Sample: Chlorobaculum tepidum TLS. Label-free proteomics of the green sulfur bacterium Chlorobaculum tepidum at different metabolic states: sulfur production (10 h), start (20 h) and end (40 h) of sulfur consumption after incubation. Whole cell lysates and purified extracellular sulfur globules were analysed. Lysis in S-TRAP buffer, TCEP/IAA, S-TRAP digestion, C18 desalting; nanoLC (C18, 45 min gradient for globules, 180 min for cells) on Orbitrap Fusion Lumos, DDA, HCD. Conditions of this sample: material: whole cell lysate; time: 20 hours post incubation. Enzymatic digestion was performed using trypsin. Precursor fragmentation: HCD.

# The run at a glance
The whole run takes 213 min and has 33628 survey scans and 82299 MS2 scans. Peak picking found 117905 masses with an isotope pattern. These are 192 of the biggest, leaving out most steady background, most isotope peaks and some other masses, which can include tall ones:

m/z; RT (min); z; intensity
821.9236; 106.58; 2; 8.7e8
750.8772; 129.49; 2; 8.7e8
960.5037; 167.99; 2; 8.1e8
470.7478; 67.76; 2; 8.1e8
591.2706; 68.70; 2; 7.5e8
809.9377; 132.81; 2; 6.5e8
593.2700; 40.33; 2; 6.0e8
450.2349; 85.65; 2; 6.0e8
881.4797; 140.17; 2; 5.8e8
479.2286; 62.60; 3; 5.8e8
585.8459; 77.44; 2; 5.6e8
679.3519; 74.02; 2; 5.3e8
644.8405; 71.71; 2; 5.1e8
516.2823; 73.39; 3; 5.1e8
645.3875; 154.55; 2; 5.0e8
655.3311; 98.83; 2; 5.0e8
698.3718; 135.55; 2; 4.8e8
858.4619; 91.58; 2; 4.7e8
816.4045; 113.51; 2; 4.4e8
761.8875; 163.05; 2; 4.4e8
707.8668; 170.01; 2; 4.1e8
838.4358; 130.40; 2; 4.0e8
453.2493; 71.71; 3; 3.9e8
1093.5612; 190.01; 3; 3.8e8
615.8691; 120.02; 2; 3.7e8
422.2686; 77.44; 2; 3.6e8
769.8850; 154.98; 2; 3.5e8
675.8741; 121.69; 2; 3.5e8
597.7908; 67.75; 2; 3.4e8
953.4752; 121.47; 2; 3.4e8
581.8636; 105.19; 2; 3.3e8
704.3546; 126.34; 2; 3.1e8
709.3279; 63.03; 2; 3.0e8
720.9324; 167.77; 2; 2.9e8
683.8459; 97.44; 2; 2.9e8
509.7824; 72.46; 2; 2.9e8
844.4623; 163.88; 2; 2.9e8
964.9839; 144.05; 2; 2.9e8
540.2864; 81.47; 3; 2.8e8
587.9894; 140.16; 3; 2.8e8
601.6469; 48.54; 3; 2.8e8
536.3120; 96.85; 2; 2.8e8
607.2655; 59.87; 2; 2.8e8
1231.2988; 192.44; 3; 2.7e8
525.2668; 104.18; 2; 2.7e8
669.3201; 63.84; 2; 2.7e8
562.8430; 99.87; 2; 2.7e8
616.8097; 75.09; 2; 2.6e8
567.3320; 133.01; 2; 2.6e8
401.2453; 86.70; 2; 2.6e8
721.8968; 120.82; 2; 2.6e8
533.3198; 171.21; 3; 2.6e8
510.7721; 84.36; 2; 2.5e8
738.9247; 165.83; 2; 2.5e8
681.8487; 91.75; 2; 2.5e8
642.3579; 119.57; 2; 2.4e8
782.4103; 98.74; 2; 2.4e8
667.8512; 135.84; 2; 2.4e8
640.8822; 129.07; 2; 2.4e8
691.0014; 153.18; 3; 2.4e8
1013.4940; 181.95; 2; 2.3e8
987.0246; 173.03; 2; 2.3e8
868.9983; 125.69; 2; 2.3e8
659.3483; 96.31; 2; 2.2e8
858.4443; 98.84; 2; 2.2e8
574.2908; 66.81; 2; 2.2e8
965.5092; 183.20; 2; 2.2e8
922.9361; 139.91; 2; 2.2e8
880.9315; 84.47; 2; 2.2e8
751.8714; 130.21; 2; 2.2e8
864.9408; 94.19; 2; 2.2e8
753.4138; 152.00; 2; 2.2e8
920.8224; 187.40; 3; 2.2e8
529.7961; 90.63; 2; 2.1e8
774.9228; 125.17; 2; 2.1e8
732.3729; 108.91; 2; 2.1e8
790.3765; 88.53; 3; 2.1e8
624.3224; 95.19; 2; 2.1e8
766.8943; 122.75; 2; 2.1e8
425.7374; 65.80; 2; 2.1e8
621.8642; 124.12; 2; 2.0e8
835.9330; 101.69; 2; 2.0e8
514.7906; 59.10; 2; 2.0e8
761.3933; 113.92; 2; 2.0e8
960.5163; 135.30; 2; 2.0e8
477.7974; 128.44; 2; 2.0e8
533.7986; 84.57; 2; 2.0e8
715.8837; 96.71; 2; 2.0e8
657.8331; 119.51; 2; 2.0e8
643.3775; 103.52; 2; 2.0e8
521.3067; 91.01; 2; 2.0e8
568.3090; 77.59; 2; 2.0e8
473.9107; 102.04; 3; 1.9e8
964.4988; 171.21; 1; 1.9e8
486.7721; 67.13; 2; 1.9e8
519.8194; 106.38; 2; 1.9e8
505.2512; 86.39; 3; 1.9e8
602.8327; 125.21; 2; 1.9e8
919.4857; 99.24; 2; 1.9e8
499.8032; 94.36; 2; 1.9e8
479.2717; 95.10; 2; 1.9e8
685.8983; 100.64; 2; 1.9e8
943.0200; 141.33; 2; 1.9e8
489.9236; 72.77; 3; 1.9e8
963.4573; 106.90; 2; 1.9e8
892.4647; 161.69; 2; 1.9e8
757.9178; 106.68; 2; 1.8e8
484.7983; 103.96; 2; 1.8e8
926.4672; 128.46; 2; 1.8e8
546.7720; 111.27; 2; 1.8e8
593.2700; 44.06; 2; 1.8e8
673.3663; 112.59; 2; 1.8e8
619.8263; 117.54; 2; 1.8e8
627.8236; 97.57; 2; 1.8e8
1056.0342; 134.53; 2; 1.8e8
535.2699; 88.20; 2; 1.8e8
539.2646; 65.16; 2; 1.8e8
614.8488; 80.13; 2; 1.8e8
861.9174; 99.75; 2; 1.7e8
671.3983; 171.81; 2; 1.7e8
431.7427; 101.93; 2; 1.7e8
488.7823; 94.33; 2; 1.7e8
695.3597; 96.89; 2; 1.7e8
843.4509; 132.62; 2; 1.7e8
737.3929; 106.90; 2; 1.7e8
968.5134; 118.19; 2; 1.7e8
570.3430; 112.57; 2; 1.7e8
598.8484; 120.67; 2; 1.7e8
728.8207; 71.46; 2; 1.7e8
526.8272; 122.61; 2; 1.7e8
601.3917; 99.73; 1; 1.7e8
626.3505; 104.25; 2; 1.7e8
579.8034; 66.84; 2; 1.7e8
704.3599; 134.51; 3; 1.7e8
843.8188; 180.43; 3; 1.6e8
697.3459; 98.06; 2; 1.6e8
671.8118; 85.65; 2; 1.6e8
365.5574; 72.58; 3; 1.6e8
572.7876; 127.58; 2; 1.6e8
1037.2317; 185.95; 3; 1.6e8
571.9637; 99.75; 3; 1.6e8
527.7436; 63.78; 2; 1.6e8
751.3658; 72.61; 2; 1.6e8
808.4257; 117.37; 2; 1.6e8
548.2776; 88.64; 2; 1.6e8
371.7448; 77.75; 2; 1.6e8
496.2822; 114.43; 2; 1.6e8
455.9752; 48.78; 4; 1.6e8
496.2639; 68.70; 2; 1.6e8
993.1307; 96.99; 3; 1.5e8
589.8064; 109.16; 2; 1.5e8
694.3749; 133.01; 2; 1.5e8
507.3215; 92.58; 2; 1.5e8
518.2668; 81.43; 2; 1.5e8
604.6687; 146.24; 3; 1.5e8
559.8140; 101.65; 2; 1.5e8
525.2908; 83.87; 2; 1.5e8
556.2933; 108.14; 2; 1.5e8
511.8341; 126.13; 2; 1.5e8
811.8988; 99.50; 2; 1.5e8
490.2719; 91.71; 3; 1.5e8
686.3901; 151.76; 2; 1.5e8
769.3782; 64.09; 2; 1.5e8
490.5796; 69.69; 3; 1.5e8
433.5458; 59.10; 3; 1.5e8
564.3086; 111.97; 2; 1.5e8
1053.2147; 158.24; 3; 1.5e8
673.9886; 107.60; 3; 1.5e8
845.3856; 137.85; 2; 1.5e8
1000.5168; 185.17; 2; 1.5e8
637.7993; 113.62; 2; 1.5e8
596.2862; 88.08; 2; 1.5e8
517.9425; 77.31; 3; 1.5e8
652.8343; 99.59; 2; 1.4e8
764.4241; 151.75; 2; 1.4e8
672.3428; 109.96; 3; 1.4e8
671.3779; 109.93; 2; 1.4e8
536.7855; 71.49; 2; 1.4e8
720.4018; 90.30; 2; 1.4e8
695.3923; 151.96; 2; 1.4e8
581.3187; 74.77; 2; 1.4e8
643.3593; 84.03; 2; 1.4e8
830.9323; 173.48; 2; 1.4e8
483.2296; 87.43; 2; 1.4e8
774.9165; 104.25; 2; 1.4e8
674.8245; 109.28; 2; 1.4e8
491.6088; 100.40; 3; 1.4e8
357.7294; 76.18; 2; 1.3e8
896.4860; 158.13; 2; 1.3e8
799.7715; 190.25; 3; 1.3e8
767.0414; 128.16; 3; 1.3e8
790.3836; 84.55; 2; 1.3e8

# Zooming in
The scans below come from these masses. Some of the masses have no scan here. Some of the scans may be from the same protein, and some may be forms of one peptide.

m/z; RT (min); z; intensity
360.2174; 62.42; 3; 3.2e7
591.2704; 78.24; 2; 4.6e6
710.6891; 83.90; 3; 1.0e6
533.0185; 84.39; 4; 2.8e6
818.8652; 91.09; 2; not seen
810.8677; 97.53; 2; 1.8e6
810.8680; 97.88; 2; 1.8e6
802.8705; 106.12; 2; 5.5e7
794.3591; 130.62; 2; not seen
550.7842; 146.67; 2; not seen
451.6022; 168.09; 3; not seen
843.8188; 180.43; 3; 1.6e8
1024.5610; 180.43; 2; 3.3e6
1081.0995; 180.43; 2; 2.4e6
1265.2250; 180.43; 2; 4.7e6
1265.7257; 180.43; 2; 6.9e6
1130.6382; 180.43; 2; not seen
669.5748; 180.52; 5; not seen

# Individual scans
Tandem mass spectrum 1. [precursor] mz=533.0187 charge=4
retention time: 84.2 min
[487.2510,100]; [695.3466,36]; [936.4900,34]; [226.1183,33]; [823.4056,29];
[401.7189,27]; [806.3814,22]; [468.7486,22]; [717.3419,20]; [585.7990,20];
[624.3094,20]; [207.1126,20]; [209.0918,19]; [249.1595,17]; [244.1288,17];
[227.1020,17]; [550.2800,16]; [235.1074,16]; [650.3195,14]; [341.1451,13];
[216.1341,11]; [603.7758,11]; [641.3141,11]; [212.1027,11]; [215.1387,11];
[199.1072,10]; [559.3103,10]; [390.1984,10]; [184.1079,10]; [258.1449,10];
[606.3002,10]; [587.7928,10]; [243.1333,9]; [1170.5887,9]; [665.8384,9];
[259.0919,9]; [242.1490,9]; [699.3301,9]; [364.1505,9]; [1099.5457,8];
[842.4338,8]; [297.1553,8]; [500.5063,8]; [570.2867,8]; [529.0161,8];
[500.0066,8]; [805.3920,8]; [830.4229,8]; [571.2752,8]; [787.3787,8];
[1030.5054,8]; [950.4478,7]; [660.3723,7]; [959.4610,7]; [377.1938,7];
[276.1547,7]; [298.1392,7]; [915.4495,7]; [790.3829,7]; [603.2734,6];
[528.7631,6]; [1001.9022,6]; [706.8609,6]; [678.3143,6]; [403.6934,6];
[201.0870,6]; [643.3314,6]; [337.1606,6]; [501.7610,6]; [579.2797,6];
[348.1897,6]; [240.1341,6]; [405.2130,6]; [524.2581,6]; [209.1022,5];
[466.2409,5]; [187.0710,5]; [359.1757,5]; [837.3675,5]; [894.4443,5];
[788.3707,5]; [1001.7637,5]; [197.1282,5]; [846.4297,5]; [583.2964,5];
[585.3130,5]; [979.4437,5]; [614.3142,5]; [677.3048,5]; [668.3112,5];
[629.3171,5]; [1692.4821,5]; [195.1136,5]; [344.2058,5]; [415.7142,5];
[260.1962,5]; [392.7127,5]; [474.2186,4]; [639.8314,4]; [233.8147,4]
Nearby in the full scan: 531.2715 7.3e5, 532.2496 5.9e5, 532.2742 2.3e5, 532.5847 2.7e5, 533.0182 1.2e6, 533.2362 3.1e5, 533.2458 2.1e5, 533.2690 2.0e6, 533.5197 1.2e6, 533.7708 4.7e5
Putative peptide: DKSKEEIEAYLQAHPNEK (confidence 0.99)
Assigned peaks:
y2	276.1547
y3	390.1984
y4	487.2510
y5	624.3094
y6	695.3466
y7	823.4056
y8	936.4900
y8++	468.7486
y9	1099.5457
y9++	550.2800
y10	1170.5887
y10++	585.7990
y11++	650.3195
y12++	706.8609
y16+++	629.3171
b2	244.1288
b6	717.3419
b6++	359.1757
b7	830.4229
b7++	415.7142
b8	959.4610
b9	1030.5054
y2-H2O	258.1449
y5-H2O	606.3002
y6-NH3	678.3143
y7-H2O	805.3920
y7-NH3	806.3814
y7-NH3++	403.6934
y11-H2O++	641.3141
b2-H2O	226.1183
b2-NH3	227.1020
b5-H2O	570.2867
b5-NH3	571.2752
b6-H2O	699.3301
a2	216.1341
prec-NH3++++	528.7631
internal PN-CO	184.1079
internal EA	201.0870
internal AY-CO	207.1126
internal AH	209.1022
internal PN	212.1027
internal EI-CO	215.1387
internal AY	235.1074
internal LQ	242.1490
internal EI	243.1333
internal EE	259.0919
internal QAH	337.1606
internal PNE	341.1451
internal AYL	348.1897
internal EAY	364.1505
internal YLQ	405.2130
internal SKEE	474.2186
prec-NH3++++ isotope	529.0161

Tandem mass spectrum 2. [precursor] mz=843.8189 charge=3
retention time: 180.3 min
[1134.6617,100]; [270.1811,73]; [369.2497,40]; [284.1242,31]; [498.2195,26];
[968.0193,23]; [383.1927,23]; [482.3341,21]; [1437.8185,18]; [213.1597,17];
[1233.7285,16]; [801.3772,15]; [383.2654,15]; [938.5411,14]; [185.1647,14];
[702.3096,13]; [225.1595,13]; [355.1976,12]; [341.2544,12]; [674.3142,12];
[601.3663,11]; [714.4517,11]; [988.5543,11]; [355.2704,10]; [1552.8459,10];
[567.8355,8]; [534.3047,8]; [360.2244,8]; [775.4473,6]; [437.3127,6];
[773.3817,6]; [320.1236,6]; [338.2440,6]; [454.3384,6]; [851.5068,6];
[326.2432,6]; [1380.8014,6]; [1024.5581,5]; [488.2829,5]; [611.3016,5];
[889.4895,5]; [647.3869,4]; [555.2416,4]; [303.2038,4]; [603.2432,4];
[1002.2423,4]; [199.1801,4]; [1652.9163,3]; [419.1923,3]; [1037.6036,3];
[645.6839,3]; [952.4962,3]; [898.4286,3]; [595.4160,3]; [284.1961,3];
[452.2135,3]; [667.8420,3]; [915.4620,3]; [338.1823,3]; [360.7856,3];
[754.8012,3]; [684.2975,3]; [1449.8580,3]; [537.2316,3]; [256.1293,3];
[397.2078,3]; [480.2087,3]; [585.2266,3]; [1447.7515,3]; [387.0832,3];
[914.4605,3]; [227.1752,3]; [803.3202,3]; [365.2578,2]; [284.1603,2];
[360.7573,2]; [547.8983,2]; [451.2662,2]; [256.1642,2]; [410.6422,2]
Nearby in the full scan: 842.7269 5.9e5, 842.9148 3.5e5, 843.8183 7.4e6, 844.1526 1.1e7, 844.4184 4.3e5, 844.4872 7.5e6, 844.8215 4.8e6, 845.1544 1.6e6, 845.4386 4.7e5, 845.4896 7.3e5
Putative peptide: GVIVILPGEVDGFVPVSHLLQGGVK (confidence 0.99)
Assigned peaks:
y3	303.2038
y4	360.2244
y5	488.2829
y6	601.3663
y7	714.4517
y8	851.5068
y9	938.5411
y10	1037.6036
y11	1134.6617
y11++	567.8355
y12	1233.7285
y13	1380.8014
y14	1437.8185
y15	1552.8459
y19++	968.0193
y20++	1024.5581
b3	270.1811
b4	369.2497
b5	482.3341
b6	595.4160
a4	341.2544
a5	454.3384
internal VI-CO	185.1647
internal IL-CO	199.1801
internal VI	213.1597
internal IL	227.1752
internal PGE	284.1242
internal PVS	284.1603
internal DGF	320.1236
internal IVI	326.2432
internal SHL	338.1823
internal PGEV	383.1927
internal LPGE	397.2078
internal VDGF	419.1923
internal SHLL	451.2662
internal PGEVD	498.2195
internal PVSHL	534.3047
internal PGEVDG	555.2416
internal PVSHLL	647.3869

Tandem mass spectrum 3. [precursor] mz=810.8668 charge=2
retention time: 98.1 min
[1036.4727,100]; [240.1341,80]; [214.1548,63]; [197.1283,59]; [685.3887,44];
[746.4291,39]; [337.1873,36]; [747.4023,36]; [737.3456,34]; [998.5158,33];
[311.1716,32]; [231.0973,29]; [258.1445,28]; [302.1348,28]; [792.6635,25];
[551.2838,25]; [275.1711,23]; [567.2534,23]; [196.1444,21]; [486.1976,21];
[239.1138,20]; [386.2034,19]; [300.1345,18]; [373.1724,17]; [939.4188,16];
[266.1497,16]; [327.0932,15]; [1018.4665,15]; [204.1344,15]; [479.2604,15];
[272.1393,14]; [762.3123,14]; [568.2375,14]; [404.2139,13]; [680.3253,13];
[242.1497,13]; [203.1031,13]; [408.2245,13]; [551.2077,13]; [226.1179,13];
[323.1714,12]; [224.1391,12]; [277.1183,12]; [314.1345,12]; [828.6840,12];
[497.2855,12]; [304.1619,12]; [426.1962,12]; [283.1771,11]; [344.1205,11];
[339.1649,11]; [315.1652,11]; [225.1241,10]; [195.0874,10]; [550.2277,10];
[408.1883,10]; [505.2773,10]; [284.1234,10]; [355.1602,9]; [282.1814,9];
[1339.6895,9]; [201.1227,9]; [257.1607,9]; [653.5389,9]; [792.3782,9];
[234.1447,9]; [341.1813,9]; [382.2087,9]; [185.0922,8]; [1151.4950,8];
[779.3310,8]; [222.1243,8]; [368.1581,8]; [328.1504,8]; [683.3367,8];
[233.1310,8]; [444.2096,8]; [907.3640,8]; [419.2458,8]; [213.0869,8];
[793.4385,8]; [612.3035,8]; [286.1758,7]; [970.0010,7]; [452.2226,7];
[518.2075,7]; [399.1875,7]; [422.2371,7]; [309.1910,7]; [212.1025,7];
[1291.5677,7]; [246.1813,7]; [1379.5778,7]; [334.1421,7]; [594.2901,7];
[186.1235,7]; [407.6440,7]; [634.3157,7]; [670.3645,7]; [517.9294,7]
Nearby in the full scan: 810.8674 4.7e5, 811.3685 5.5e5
Putative peptide: QINNDPW(ox)GEFEQK (confidence 0.75); alternatively none of these (confidence 0.25)
Assigned peaks:
y2	275.1711
y3	404.2139
y4	551.2838
y5	680.3253
y6	737.3456
y7	939.4188
y8	1036.4727
y9	1151.4950
y11	1379.5778
b2	242.1497
y2-H2O	257.1607
y2-NH3	258.1445
y3-H2O	386.2034
y8-H2O	1018.4665
b2-H2O	224.1391
b2-NH3	225.1241
b3-NH3	339.1649
b4-H2O	452.2226
b5-H2O	567.2534
b5-NH3	568.2375
a2	214.1548
internal GEF	334.1421
internal NND	344.1205
internal PW(ox)GE	486.1976
internal PW(ox)GEFE	762.3123

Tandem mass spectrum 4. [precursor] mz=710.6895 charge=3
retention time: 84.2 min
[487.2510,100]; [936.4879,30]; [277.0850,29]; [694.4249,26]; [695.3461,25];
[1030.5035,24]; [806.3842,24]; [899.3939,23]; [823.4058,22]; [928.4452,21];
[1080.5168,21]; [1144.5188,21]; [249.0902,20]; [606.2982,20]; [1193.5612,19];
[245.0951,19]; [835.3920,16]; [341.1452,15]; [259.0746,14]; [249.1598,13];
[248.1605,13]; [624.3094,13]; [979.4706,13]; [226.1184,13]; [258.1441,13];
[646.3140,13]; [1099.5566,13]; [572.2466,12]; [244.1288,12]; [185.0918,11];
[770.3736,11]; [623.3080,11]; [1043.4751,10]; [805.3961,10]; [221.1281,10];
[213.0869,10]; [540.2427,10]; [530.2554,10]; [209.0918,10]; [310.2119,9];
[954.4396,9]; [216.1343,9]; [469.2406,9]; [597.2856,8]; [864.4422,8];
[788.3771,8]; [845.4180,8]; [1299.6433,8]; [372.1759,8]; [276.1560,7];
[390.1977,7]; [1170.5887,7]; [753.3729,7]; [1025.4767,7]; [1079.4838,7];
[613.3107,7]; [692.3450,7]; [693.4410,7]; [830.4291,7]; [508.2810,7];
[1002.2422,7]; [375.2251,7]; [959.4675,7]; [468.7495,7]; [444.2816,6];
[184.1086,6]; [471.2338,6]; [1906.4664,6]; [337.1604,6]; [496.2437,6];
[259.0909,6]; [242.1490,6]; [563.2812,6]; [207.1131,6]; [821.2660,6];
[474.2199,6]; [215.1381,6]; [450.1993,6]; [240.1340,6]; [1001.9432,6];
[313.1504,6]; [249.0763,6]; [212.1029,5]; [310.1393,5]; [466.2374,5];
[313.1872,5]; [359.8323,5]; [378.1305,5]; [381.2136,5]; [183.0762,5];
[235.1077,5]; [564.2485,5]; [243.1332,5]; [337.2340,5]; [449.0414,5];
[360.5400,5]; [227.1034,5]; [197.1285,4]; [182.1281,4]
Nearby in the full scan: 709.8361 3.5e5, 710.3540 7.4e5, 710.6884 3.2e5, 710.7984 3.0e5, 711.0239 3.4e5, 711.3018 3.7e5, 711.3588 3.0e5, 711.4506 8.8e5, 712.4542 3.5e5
Putative peptide: DKSKEEIEAYLQAHPNEK picked at isotope +1 (confidence 0.99)
Assigned peaks:
y2	276.1560
y3	390.1977
y4	487.2510
y5	624.3094
y6	695.3461
y7	823.4058
y8	936.4879
y8++	468.7495
y9	1099.5566
y10	1170.5887
b2	244.1288
b7	830.4291
b8	959.4675
b9	1030.5035
b10	1193.5612
b10++	597.2856
b13++	753.3729
y2-H2O	258.1441
y4-H2O	469.2406
y5-H2O	606.2982
y7-H2O	805.3961
y7-NH3	806.3842
b2-H2O	226.1184
b2-NH3	227.1034
b3-H2O	313.1504
b4-H2O++	221.1281
b8-H2O++	471.2338
a2	216.1343
internal PN-CO	184.1086
internal AY-CO	207.1131
internal PN	212.1029
internal EI-CO	215.1381
internal AY	235.1077
internal LQ	242.1490
internal EI	243.1332
internal EE	259.0909
internal LQA	313.1872
internal QAH	337.1604
internal PNE	341.1452
internal EEI	372.1759
internal SKEE	474.2199

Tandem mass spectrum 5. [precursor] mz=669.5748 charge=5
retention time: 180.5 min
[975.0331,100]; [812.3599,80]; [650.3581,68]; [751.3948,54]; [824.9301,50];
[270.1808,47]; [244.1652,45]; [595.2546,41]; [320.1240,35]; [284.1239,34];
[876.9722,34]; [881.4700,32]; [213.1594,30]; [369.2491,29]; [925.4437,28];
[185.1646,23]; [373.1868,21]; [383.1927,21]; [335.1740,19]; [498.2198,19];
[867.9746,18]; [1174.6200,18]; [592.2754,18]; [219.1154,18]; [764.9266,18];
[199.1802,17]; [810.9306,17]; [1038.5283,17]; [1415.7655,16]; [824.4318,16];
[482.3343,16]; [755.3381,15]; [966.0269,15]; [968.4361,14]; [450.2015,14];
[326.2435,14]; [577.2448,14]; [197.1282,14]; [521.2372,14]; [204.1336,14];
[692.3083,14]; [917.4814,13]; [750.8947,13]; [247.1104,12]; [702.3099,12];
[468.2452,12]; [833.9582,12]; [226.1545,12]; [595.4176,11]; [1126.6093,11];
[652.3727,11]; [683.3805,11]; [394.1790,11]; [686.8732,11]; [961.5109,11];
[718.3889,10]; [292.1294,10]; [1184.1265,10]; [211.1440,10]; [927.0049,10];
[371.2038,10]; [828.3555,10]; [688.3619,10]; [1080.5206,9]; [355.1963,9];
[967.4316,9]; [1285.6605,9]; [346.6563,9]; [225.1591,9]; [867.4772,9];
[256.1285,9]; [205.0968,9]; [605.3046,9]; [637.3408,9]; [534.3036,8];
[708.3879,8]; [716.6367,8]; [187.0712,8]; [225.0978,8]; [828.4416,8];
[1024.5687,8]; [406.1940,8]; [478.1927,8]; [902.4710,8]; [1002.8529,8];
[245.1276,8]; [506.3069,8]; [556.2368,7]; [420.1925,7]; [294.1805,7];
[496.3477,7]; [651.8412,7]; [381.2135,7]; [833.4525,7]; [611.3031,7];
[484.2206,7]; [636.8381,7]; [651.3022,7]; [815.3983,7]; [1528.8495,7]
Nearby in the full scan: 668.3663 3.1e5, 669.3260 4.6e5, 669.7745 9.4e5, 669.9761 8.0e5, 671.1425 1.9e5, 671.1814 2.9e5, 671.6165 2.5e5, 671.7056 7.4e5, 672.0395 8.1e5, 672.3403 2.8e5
Against scan 2, the neutral mass is about 814.40 Da heavier. The peaks in common include that scan's b3, b4, b5 and b6. Moved by the same mass, divided by the ion's charge: scan 2's y4 to 1174.6200 (y11 here), y6 to 1415.7655 (y13 here), y7 to 1528.8495 (y14 here), y11++ to 975.0331 (y18++ here).
Putative peptide: GVIVILPGEVDGFVPVSHLLQGGVKDIHSSFK (confidence 0.99)
Assigned peaks:
y2	294.1805
y3	381.2135
y4	468.2452
y5	605.3046
y6	718.3889
y8	961.5109
y11	1174.6200
y12++	651.8412
y13	1415.7655
y13++	708.3879
y14	1528.8495
y14++	764.9266
y15++	833.4525
y16++	876.9722
y18++	975.0331
y18+++	650.3581
y19++	1024.5687
y19+++	683.3805
y21++	1126.6093
y22++	1184.1265
b3	270.1808
b4	369.2491
b5	482.3343
b6	595.4176
y7-H2O	815.3983
y12-NH3	1285.6605
y16-H2O++	867.9746
y18-H2O++	966.0269
internal PGE	284.1239
internal DGF	320.1240
internal IVI	326.2435
internal PGEV	383.1927
internal PGEVD	498.2198
internal PVSHL	534.3036
y15++ isotope	833.9582

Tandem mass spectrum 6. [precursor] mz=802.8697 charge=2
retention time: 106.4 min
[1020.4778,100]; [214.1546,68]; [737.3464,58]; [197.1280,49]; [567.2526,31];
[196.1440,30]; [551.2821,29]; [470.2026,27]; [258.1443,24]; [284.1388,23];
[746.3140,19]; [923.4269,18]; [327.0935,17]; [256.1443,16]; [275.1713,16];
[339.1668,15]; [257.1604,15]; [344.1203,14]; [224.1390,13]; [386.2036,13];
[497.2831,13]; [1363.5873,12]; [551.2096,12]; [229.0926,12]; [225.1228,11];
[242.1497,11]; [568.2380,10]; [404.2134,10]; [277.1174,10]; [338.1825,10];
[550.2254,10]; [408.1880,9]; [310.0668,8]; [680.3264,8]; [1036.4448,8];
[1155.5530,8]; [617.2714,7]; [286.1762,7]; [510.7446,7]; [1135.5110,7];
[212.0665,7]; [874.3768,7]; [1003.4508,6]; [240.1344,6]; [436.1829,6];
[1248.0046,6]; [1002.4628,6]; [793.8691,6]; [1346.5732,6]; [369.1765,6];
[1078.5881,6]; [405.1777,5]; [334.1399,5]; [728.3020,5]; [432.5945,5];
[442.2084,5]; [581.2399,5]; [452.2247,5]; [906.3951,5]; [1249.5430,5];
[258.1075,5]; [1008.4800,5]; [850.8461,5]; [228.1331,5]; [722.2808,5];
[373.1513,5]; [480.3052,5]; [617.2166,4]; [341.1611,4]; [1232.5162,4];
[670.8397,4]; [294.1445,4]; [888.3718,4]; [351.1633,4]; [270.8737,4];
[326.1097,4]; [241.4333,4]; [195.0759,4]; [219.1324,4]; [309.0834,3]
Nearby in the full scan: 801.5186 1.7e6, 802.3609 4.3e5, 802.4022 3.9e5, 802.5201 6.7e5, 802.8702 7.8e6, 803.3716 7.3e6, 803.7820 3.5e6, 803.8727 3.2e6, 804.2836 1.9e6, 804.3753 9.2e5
Putative peptide: QINNDPWGEFEQK (confidence 0.99)
Assigned peaks:
y2	275.1713
y3	404.2134
y4	551.2821
y5	680.3264
y6	737.3464
y6++	369.1765
y7	923.4269
y8	1020.4778
y8++	510.7446
y9	1135.5110
y10	1249.5430
y11	1363.5873
b2	242.1497
y2-H2O	257.1604
y2-NH3	258.1443
y3-H2O	386.2036
y7-NH3	906.3951
y8-H2O	1002.4628
y8-NH3	1003.4508
y10-NH3	1232.5162
y11-NH3	1346.5732
b2-H2O	224.1390
b2-NH3	225.1228
b3-H2O	338.1825
b3-NH3	339.1668
b4-H2O	452.2247
b5-H2O	567.2526
b5-NH3	568.2380
b9-H2O	1036.4448
a2	214.1546
prec-H2O++	793.8691
internal IN	228.1331
internal NN	229.0926
internal PW-CO	256.1443
internal EQ	258.1075
internal EF	277.1174
internal PW	284.1388
internal GEF	334.1399
internal PWG	341.1611
internal NND	344.1203
internal WGE	373.1513
internal FEQ	405.1777
internal PWGE	470.2026
internal PWGEF	617.2714
internal PWGEFE	746.3140

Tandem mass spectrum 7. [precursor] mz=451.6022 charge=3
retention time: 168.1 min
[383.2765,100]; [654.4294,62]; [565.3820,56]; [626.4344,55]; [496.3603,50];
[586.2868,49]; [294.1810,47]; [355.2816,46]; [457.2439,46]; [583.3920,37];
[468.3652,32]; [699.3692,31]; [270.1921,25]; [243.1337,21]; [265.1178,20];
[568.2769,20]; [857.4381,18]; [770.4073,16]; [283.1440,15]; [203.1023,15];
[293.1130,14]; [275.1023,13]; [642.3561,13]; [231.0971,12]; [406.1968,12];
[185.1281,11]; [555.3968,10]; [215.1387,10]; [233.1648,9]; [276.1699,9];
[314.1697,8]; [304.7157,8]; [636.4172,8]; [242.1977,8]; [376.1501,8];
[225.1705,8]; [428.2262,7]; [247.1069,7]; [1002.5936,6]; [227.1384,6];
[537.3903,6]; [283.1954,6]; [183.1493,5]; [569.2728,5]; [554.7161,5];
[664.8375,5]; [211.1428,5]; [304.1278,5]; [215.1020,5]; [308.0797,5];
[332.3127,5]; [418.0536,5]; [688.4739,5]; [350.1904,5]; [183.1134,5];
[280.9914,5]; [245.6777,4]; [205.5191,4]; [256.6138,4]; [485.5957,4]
Putative peptide: RIILSALEYFK (confidence 0.99)
Assigned peaks:
y2	294.1810
y3	457.2439
y4	586.2868
y5	699.3692
y5++	350.1904
y6	770.4073
y7	857.4381
b2	270.1921
b3	383.2765
b4	496.3603
b5	583.3920
b6	654.4294
y2-H2O	276.1699
y4-H2O	568.2769
b5-H2O	565.3820
b5-H2O++	283.1954
b6-H2O	636.4172
a2	242.1977
a3	355.2816
a4	468.3652
a5	555.3968
a6	626.4344
internal AL	185.1281
internal LE-CO	215.1387
internal LE	243.1337
internal EY-CO	265.1178
internal EY-H2O	275.1023
internal EY	293.1130
internal ALE	314.1697
internal LEY	406.1968

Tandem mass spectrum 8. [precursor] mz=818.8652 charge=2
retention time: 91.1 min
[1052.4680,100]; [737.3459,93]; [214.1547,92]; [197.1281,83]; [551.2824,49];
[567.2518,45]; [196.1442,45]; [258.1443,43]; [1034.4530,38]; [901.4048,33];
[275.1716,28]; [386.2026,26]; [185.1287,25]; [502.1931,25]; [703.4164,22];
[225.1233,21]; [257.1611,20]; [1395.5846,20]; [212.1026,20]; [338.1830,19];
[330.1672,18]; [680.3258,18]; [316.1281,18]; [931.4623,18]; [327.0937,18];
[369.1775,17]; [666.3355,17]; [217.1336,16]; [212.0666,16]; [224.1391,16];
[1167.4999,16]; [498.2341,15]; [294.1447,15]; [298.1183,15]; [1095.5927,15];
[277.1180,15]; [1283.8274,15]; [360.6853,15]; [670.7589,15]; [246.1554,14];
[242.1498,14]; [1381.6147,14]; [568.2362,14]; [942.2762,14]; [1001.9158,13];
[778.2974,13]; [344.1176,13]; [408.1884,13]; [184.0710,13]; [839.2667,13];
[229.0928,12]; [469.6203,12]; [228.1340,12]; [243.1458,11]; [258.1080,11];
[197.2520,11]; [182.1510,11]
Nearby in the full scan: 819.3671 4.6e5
Compared with scan 6, this peptide measures about 31.99 Da heavier. The peaks in common include scan 6's b2, y2, y4, y5, y6 and y6++. Moved by the same mass: scan 6's y8 to 1052.4680, y9 to 1167.4999, y11 to 1395.5846.
Putative peptide: QINNDPW(diox)GEFEQK (confidence 0.90)
Assigned peaks:
y2	275.1716
y4	551.2824
y5	680.3258
y6	737.3459
y6++	369.1775
y8	1052.4680
y9	1167.4999
y11	1395.5846
b2	242.1498
y2-H2O	257.1611
y2-NH3	258.1443
y3-H2O	386.2026
y8-H2O	1034.4530
b2-H2O	224.1391
b2-NH3	225.1233
b3-H2O	338.1830
b5-H2O	567.2518
b5-NH3	568.2362
a2	214.1547
internal IN	228.1340
internal NN	229.0928
internal EQ	258.1080
internal EF	277.1180
internal PW(diox)	316.1281
internal NND	344.1176
internal PW(diox)GE	502.1931

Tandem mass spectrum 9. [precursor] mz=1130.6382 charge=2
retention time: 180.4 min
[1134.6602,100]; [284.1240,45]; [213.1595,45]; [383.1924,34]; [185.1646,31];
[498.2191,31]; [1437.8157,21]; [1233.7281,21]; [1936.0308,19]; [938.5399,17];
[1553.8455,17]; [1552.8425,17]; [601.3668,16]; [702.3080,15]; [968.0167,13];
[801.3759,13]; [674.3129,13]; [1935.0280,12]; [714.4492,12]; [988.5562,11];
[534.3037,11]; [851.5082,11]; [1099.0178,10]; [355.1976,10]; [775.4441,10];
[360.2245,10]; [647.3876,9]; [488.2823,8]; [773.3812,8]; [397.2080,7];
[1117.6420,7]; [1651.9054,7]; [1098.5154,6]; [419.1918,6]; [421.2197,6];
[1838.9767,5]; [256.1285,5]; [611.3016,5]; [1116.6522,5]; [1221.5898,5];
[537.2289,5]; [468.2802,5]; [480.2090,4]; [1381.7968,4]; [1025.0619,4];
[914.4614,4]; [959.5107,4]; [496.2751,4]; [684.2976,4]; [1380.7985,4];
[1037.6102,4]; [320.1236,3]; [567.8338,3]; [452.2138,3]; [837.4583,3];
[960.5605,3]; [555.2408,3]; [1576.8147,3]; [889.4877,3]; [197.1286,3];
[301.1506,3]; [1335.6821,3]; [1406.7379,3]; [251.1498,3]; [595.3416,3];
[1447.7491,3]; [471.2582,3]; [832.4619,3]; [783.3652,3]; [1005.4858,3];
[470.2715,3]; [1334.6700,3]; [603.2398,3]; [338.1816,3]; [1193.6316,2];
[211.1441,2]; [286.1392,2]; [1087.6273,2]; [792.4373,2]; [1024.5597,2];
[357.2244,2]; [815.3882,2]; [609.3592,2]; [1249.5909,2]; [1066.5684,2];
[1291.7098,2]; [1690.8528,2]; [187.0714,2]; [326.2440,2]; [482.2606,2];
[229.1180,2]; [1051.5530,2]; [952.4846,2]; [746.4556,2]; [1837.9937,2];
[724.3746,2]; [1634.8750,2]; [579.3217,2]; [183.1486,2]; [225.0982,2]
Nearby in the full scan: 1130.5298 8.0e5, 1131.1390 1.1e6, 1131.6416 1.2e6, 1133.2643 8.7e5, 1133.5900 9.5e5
Relative to scan 2, the neutral mass is about 269.17 Da lighter. The peaks in common include scan 2's y11, y11++, y12, y13, y14, y15, y19++ and y20++. Shifted by that mass: that scan's b5 to 213.1595 (b2 here), b6 to 326.2440 (b3 here).
Putative peptide: VILPGEVDGFVPVSHLLQGGVK (confidence 0.99)
Assigned peaks:
y4	360.2245
y5	488.2823
y6	601.3668
y7	714.4492
y8	851.5082
y9	938.5399
y10	1037.6102
y11	1134.6602
y11++	567.8338
y12	1233.7281
y13	1380.7985
y14	1437.8157
y15	1552.8425
y16	1651.9054
y19	1935.0280
y19++	968.0167
y20++	1024.5597
b2	213.1595
b3	326.2440
b6	609.3592
y5-NH3	471.2582
y11-H2O	1116.6522
y11-NH3	1117.6420
y16-NH3	1634.8750
y19-NH3++	959.5107
a2	185.1646
internal LP-CO	183.1486
internal GE	187.0714
internal VP	197.1286
internal LP	211.1441
internal SH	225.0982
internal EV	229.1180
internal HL	251.1498
internal PGE	284.1240
internal GEV	286.1392
internal DGF	320.1236
internal SHL	338.1816
internal PGEV	383.1924
internal LPGE	397.2080
internal VDGF	419.1918
internal PVSH	421.2197
internal PGEVD	498.2191
internal PVSHL	534.3037
internal PGEVDG	555.2408
internal PVSHLL	647.3876
y20++ isotope	1025.0619
y13 isotope	1381.7968
y15 isotope	1553.8455
y19 isotope	1936.0308

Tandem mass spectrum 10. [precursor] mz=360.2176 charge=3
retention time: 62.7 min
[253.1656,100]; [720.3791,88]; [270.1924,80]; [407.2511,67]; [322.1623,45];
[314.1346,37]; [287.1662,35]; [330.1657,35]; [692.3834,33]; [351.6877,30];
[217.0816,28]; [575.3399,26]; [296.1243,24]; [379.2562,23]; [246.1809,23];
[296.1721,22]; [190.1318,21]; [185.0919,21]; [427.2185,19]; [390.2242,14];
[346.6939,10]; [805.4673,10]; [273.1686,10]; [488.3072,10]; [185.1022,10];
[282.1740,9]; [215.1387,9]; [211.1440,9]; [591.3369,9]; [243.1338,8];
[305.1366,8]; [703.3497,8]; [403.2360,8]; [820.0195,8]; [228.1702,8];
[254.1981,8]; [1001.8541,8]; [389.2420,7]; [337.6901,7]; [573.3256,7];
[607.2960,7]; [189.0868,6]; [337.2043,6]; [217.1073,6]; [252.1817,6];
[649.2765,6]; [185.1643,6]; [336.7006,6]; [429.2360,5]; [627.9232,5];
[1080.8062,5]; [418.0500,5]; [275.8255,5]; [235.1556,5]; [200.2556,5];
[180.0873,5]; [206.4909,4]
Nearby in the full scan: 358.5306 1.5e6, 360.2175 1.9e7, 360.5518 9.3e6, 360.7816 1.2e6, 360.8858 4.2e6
Putative peptide: IRHPSELVK (confidence 0.99)
Assigned peaks:
y2	246.1809
y4	488.3072
y5	575.3399
y6++	336.7006
b2	270.1924
b3	407.2511
b5	591.3369
b5++	296.1721
b6	720.3791
y2-H2O	228.1702
b2-H2O	252.1817
b2-NH3	253.1656
b3-H2O	389.2420
b3-NH3	390.2242
b5-H2O	573.3256
b5-H2O++	287.1662
b6-NH3	703.3497
b6-H2O++	351.6877
a3	379.2562
a6	692.3834
internal PS	185.0919
internal SE-CO	189.0868
internal EL-CO	215.1387
internal SE	217.0816
internal EL	243.1338
internal PSE-H2O	296.1243
internal PSE	314.1346
internal SEL	330.1657
internal PSEL	427.2185
internal SELV	429.2360

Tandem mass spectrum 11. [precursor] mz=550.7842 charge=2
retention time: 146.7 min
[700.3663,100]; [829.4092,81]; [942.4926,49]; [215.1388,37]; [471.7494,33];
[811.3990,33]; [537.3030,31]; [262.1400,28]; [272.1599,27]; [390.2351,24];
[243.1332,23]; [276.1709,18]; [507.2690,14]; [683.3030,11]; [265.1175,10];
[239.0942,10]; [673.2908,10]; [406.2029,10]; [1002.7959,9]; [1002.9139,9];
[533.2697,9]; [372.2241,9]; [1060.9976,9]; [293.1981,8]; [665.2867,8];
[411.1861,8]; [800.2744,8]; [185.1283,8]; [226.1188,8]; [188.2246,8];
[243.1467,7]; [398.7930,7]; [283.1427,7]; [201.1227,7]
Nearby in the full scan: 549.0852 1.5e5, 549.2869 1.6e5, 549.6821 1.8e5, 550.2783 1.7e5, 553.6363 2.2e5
Putative peptide: SALEYFKDK (confidence 0.99)
Assigned peaks:
y2	262.1400
y3	390.2351
y4	537.3030
y5	700.3663
y6	829.4092
y7	942.4926
y7++	471.7494
y8++	507.2690
b3	272.1599
y3-H2O	372.2241
y6-H2O	811.3990
y6-H2O++	406.2029
internal AL	185.1283
internal LE-CO	215.1388
internal LE	243.1332
internal FK	276.1709

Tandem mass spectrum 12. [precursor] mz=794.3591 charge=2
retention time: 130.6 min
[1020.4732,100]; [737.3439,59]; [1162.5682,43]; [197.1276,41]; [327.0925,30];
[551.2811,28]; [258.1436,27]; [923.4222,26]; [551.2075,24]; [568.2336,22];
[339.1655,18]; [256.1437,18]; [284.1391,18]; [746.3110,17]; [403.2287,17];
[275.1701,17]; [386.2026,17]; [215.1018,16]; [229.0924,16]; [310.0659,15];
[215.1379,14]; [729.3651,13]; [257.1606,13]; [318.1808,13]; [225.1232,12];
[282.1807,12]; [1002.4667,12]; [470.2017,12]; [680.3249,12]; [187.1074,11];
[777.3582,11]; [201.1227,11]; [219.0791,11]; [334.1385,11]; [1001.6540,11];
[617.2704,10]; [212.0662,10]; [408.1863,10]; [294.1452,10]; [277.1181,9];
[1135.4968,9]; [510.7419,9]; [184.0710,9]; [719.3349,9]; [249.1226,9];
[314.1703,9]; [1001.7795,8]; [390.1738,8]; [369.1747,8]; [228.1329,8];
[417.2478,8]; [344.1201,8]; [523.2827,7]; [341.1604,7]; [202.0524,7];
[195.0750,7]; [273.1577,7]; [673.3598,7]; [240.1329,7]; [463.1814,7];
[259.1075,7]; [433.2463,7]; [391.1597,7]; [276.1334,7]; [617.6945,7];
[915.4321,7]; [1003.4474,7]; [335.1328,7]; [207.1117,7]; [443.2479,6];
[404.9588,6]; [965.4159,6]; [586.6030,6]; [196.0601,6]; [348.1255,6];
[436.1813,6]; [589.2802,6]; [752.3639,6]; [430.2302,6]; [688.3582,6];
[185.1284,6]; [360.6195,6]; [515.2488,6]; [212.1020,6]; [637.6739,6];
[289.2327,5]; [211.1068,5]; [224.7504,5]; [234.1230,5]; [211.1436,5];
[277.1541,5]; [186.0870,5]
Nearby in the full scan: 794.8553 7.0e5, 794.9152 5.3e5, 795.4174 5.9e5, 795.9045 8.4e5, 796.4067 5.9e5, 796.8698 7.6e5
Against scan 6, the neutral mass is about 17.02 Da lighter. The peaks in common include scan 6's y4, y5, y6, y6++, y7, y8, y8++ and y9. Moved by the same mass: scan 6's b2 to 225.1232.
Putative peptide: (pyro)-QINNDPWGEFEQK (confidence 0.99)
Assigned peaks:
y2	275.1701
y4	551.2811
y5	680.3249
y6	737.3439
y6++	369.1747
y7	923.4222
y8	1020.4732
y8++	510.7419
y9	1135.4968
b2	225.1232
b3	339.1655
b5	568.2336
y2-H2O	257.1606
y2-NH3	258.1436
y3-H2O	386.2026
y6-H2O	719.3349
y8-H2O	1002.4667
y8-NH3	1003.4474
b2-H2O	207.1117
b4-NH3	436.1813
b5-NH3	551.2075
a2	197.1276
internal IN	228.1329
internal NN	229.0924
internal EF-CO	249.1226
internal PW-CO	256.1437
internal EF-H2O	259.1075
internal EF	277.1181
internal PW	284.1391
internal GEF	334.1385
internal PWG	341.1604
internal NND	344.1201
internal GEFE	463.1814
internal PWGE	470.2017
internal PWGEF	617.2704
internal PWGEFE	746.3110

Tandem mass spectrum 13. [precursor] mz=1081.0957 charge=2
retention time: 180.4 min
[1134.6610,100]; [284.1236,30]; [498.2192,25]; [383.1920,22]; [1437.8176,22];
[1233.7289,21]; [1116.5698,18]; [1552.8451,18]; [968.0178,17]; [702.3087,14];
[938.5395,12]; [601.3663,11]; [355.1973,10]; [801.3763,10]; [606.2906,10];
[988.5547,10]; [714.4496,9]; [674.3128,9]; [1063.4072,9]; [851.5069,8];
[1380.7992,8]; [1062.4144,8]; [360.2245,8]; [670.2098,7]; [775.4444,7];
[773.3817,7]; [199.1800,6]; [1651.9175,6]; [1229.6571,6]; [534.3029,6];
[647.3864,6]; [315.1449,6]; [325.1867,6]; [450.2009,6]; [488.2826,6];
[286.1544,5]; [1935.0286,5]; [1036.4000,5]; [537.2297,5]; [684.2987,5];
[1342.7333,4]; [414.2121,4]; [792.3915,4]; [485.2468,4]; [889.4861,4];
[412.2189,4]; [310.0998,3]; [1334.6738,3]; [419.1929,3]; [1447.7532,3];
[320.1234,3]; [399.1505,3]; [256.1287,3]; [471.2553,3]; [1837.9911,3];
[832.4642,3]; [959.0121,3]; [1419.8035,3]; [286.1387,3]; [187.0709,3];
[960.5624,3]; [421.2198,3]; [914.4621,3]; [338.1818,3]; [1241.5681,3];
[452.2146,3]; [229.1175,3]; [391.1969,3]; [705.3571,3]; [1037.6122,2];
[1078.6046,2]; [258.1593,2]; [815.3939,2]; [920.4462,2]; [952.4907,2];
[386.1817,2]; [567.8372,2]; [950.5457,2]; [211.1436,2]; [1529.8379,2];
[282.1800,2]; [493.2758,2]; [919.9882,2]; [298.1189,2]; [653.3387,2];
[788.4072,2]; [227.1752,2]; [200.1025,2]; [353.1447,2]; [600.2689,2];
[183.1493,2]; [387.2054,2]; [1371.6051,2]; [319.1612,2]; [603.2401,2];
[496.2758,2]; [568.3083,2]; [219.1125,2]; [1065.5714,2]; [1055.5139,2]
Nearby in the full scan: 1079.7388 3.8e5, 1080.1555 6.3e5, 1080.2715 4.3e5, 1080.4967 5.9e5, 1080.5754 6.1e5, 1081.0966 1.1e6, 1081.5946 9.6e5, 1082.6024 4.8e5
Relative to scan 9, this peptide measures about 99.09 Da lighter. Shared peaks include that scan's y11++, y12, y13, y14, y15, y16, y19 and y19++.
Putative peptide: ILPGEVDGFVPVSHLLQGGVK (confidence 0.90)
Assigned peaks:
y4	360.2245
y5	488.2826
y6	601.3663
y7	714.4496
y8	851.5069
y9	938.5395
y10	1037.6122
y11	1134.6610
y11++	567.8372
y12	1233.7289
y13	1380.7992
y14	1437.8176
y15	1552.8451
y16	1651.9175
y18	1837.9911
y19	1935.0286
y19++	968.0178
b2	227.1752
b14	1447.7532
y5-NH3	471.2553
y14-H2O	1419.8035
y19-H2O++	959.0121
a2	199.1800
internal LP-CO	183.1493
internal GE	187.0709
internal LP	211.1436
internal EV	229.1175
internal PGE	284.1236
internal GEV	286.1387
internal DGF	320.1234
internal SHL	338.1818
internal PGEV	383.1920
internal VDGF	419.1929
internal PVSH	421.2198
internal PGEVD	498.2192
internal PVSHL	534.3029
internal PVSHLL	647.3864

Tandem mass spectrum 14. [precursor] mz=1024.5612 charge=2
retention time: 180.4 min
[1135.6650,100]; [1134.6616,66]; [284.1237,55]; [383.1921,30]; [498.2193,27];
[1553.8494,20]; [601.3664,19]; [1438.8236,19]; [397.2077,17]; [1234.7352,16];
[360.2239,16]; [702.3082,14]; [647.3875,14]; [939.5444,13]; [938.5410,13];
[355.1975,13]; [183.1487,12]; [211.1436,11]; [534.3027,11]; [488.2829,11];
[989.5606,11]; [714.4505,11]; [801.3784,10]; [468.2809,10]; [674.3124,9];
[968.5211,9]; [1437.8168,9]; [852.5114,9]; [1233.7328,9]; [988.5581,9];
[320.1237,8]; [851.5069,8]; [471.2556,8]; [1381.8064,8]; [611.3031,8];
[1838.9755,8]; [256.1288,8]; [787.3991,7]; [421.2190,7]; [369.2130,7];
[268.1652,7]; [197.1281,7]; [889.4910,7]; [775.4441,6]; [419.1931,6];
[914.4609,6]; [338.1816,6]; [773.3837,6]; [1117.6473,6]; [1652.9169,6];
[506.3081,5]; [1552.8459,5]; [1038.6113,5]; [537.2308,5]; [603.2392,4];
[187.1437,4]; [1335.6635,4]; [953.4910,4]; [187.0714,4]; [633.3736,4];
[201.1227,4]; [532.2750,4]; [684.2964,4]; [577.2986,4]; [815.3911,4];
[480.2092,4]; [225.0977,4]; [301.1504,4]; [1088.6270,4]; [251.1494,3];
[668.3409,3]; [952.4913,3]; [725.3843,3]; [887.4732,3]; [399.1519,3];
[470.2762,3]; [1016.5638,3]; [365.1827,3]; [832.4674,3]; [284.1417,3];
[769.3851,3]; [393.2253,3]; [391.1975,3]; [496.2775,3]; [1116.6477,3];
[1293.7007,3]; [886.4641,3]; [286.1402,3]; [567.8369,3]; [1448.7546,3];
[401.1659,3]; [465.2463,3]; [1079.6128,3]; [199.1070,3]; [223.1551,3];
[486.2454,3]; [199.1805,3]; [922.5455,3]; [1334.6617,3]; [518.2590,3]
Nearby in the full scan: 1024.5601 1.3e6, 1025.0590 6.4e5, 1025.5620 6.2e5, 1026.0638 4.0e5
Relative to scan 13, the neutral mass is about 113.07 Da lighter. The two peak together, so the shorter may have broken off the longer in the ion source. The peaks in common include scan 13's y7, y8, y9, y11, y11++, y12, y14 and y15. Moved by the same mass: that scan's b14 to 1334.6617 (b13 here).
Putative peptide: LPGEVDGFVPVSHLLQGGVK (confidence 0.99)
Assigned peaks:
y4	360.2239
y5	488.2829
y6	601.3664
y7	714.4505
y8	851.5069
y9	938.5410
y11	1134.6616
y11++	567.8369
y12	1233.7328
y14	1437.8168
y15	1552.8459
b2	211.1436
b3	268.1652
b4	397.2077
b5	496.2775
b6	611.3031
b8	815.3911
b9	914.4609
b13	1334.6617
y5-NH3	471.2556
y11-H2O	1116.6477
a2	183.1487
a4	369.2130
a5	468.2809
a8	787.3991
a9	886.4641
internal PGE	284.1237
internal GEV	286.1402
internal DGF	320.1237
internal SHL	338.1816
internal PGEV	383.1921
internal GEVD	401.1659
internal VDGF	419.1931
internal PVSH	421.2190
internal PGEVD	498.2193
internal PVSHL	534.3027
internal PVSHLL	647.3875
y8 isotope	852.5114
a9 isotope	887.4732
y9 isotope	939.5444
b13 isotope	1335.6635

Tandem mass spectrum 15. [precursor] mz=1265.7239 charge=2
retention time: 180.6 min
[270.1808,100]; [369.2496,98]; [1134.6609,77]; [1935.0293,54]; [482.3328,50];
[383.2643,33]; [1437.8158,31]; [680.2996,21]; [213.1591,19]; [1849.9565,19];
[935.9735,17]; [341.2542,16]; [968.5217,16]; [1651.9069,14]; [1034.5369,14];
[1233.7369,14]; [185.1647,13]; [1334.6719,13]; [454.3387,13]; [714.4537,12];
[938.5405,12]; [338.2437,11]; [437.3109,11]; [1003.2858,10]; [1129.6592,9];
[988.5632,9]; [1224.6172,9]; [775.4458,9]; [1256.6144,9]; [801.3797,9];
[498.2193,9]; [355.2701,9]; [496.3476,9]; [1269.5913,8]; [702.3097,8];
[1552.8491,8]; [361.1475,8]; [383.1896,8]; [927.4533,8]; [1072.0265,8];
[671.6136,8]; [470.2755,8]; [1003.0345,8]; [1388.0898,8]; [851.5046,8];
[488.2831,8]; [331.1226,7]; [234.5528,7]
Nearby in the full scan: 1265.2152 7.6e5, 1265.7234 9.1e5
Putative peptide: GVIVILPGEVDGFVPVSHLLQGGVK picked at isotope +1 (confidence 0.99)
Assigned peaks:
y5	488.2831
y7	714.4537
y8	851.5046
y9	938.5405
y11	1134.6609
y12	1233.7369
y14	1437.8158
y15	1552.8491
y16	1651.9069
y19	1935.0293
b3	270.1808
b4	369.2496
b5	482.3328
a4	341.2542
a5	454.3387
internal VI-CO	185.1647
internal VI	213.1591
internal PGEV	383.1896
internal PGEVD	498.2193

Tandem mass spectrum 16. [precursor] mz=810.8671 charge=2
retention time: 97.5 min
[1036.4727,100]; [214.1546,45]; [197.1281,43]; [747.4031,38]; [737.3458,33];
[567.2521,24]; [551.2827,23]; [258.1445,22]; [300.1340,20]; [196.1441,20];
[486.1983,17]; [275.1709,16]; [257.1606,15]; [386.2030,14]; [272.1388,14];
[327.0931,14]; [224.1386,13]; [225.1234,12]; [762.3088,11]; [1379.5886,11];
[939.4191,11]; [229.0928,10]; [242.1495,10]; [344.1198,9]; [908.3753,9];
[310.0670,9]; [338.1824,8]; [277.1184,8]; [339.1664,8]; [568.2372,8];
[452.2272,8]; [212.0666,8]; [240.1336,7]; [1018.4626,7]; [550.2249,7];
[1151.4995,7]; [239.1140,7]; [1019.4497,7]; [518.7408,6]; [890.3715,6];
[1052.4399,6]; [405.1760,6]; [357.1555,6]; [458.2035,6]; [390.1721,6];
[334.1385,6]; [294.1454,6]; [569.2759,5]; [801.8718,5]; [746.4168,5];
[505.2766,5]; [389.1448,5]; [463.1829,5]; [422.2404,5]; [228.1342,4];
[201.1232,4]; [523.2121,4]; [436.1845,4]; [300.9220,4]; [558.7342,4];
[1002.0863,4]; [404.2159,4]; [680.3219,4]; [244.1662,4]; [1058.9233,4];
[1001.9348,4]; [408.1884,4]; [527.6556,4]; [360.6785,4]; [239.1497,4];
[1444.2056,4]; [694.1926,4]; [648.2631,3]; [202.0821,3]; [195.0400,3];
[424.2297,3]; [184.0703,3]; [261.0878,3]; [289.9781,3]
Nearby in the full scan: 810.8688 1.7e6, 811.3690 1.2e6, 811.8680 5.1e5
Against scan 6, this peptide measures about 15.99 Da heavier. Shared peaks include that scan's b2, y2, y3, y4, y5 and y6. Shifted by that mass, divided by the ion's charge: that scan's y7 to 939.4191, y8 to 1036.4727, y8++ to 518.7408, y9 to 1151.4995, y11 to 1379.5886.
Putative peptide: QINNDPW(ox)GEFEQK (confidence 0.75); alternatively none of these (confidence 0.25)
Assigned peaks:
y2	275.1709
y3	404.2159
y4	551.2827
y5	680.3219
y6	737.3458
y7	939.4191
y8	1036.4727
y8++	518.7408
y9	1151.4995
y11	1379.5886
b2	242.1495
y2-H2O	257.1606
y2-NH3	258.1445
y3-H2O	386.2030
y8-H2O	1018.4626
y8-NH3	1019.4497
b2-H2O	224.1386
b2-NH3	225.1234
b3-H2O	338.1824
b3-NH3	339.1664
b4-H2O	452.2272
b5-H2O	567.2521
b5-NH3	568.2372
b9-H2O	1052.4399
a2	214.1546
internal IN	228.1342
internal NN	229.0928
internal PW(ox)-CO	272.1388
internal EF	277.1184
internal PW(ox)	300.1340
internal GEF	334.1385
internal NND	344.1198
internal PW(ox)G	357.1555
internal W(ox)GE	389.1448
internal FEQ	405.1760
internal GEFE	463.1829
internal PW(ox)GE	486.1983
internal PW(ox)GEFE	762.3088

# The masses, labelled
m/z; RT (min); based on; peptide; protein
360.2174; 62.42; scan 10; IRHPSELVK; rpsA
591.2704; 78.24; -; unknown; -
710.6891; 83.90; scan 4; DKSKEEIEAYLQAHPNEK picked at isotope +1; rpsA
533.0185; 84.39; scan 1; DKSKEEIEAYLQAHPNEK; rpsA
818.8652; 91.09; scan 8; QINNDPW(diox)GEFEQK; rpsA
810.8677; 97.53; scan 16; QINNDPW(ox)GEFEQK (uncertain); rpsA, if the peptide is right
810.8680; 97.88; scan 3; QINNDPW(ox)GEFEQK (uncertain); rpsA, if the peptide is right
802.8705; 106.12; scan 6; QINNDPWGEFEQK; rpsA
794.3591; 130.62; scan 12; (pyro)-QINNDPWGEFEQK; rpsA
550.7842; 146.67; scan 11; SALEYFKDK; rpsA
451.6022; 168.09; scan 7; RIILSALEYFK; rpsA
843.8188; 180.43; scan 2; GVIVILPGEVDGFVPVSHLLQGGVK; rpsA
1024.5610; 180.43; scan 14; LPGEVDGFVPVSHLLQGGVK; rpsA
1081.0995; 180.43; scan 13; ILPGEVDGFVPVSHLLQGGVK; rpsA
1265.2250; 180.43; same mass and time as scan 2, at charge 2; GVIVILPGEVDGFVPVSHLLQGGVK; rpsA
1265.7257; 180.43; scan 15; GVIVILPGEVDGFVPVSHLLQGGVK picked at isotope +1; rpsA
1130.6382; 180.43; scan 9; VILPGEVDGFVPVSHLLQGGVK; rpsA
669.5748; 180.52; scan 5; GVIVILPGEVDGFVPVSHLLQGGVKDIHSSFK; rpsA

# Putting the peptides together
- Scans 1, 2, 4, 5, 6, 7, 8, 9, 10, 11, 12, 13, 14 and 15: 10 peptides of 30S ribosomal protein S1 (rpsA, Q8KFN4). These scans cover residues 393-401, 426-438, 456-487 and 505-533 of its 550 residues. Scans 3 and 16 may belong here too.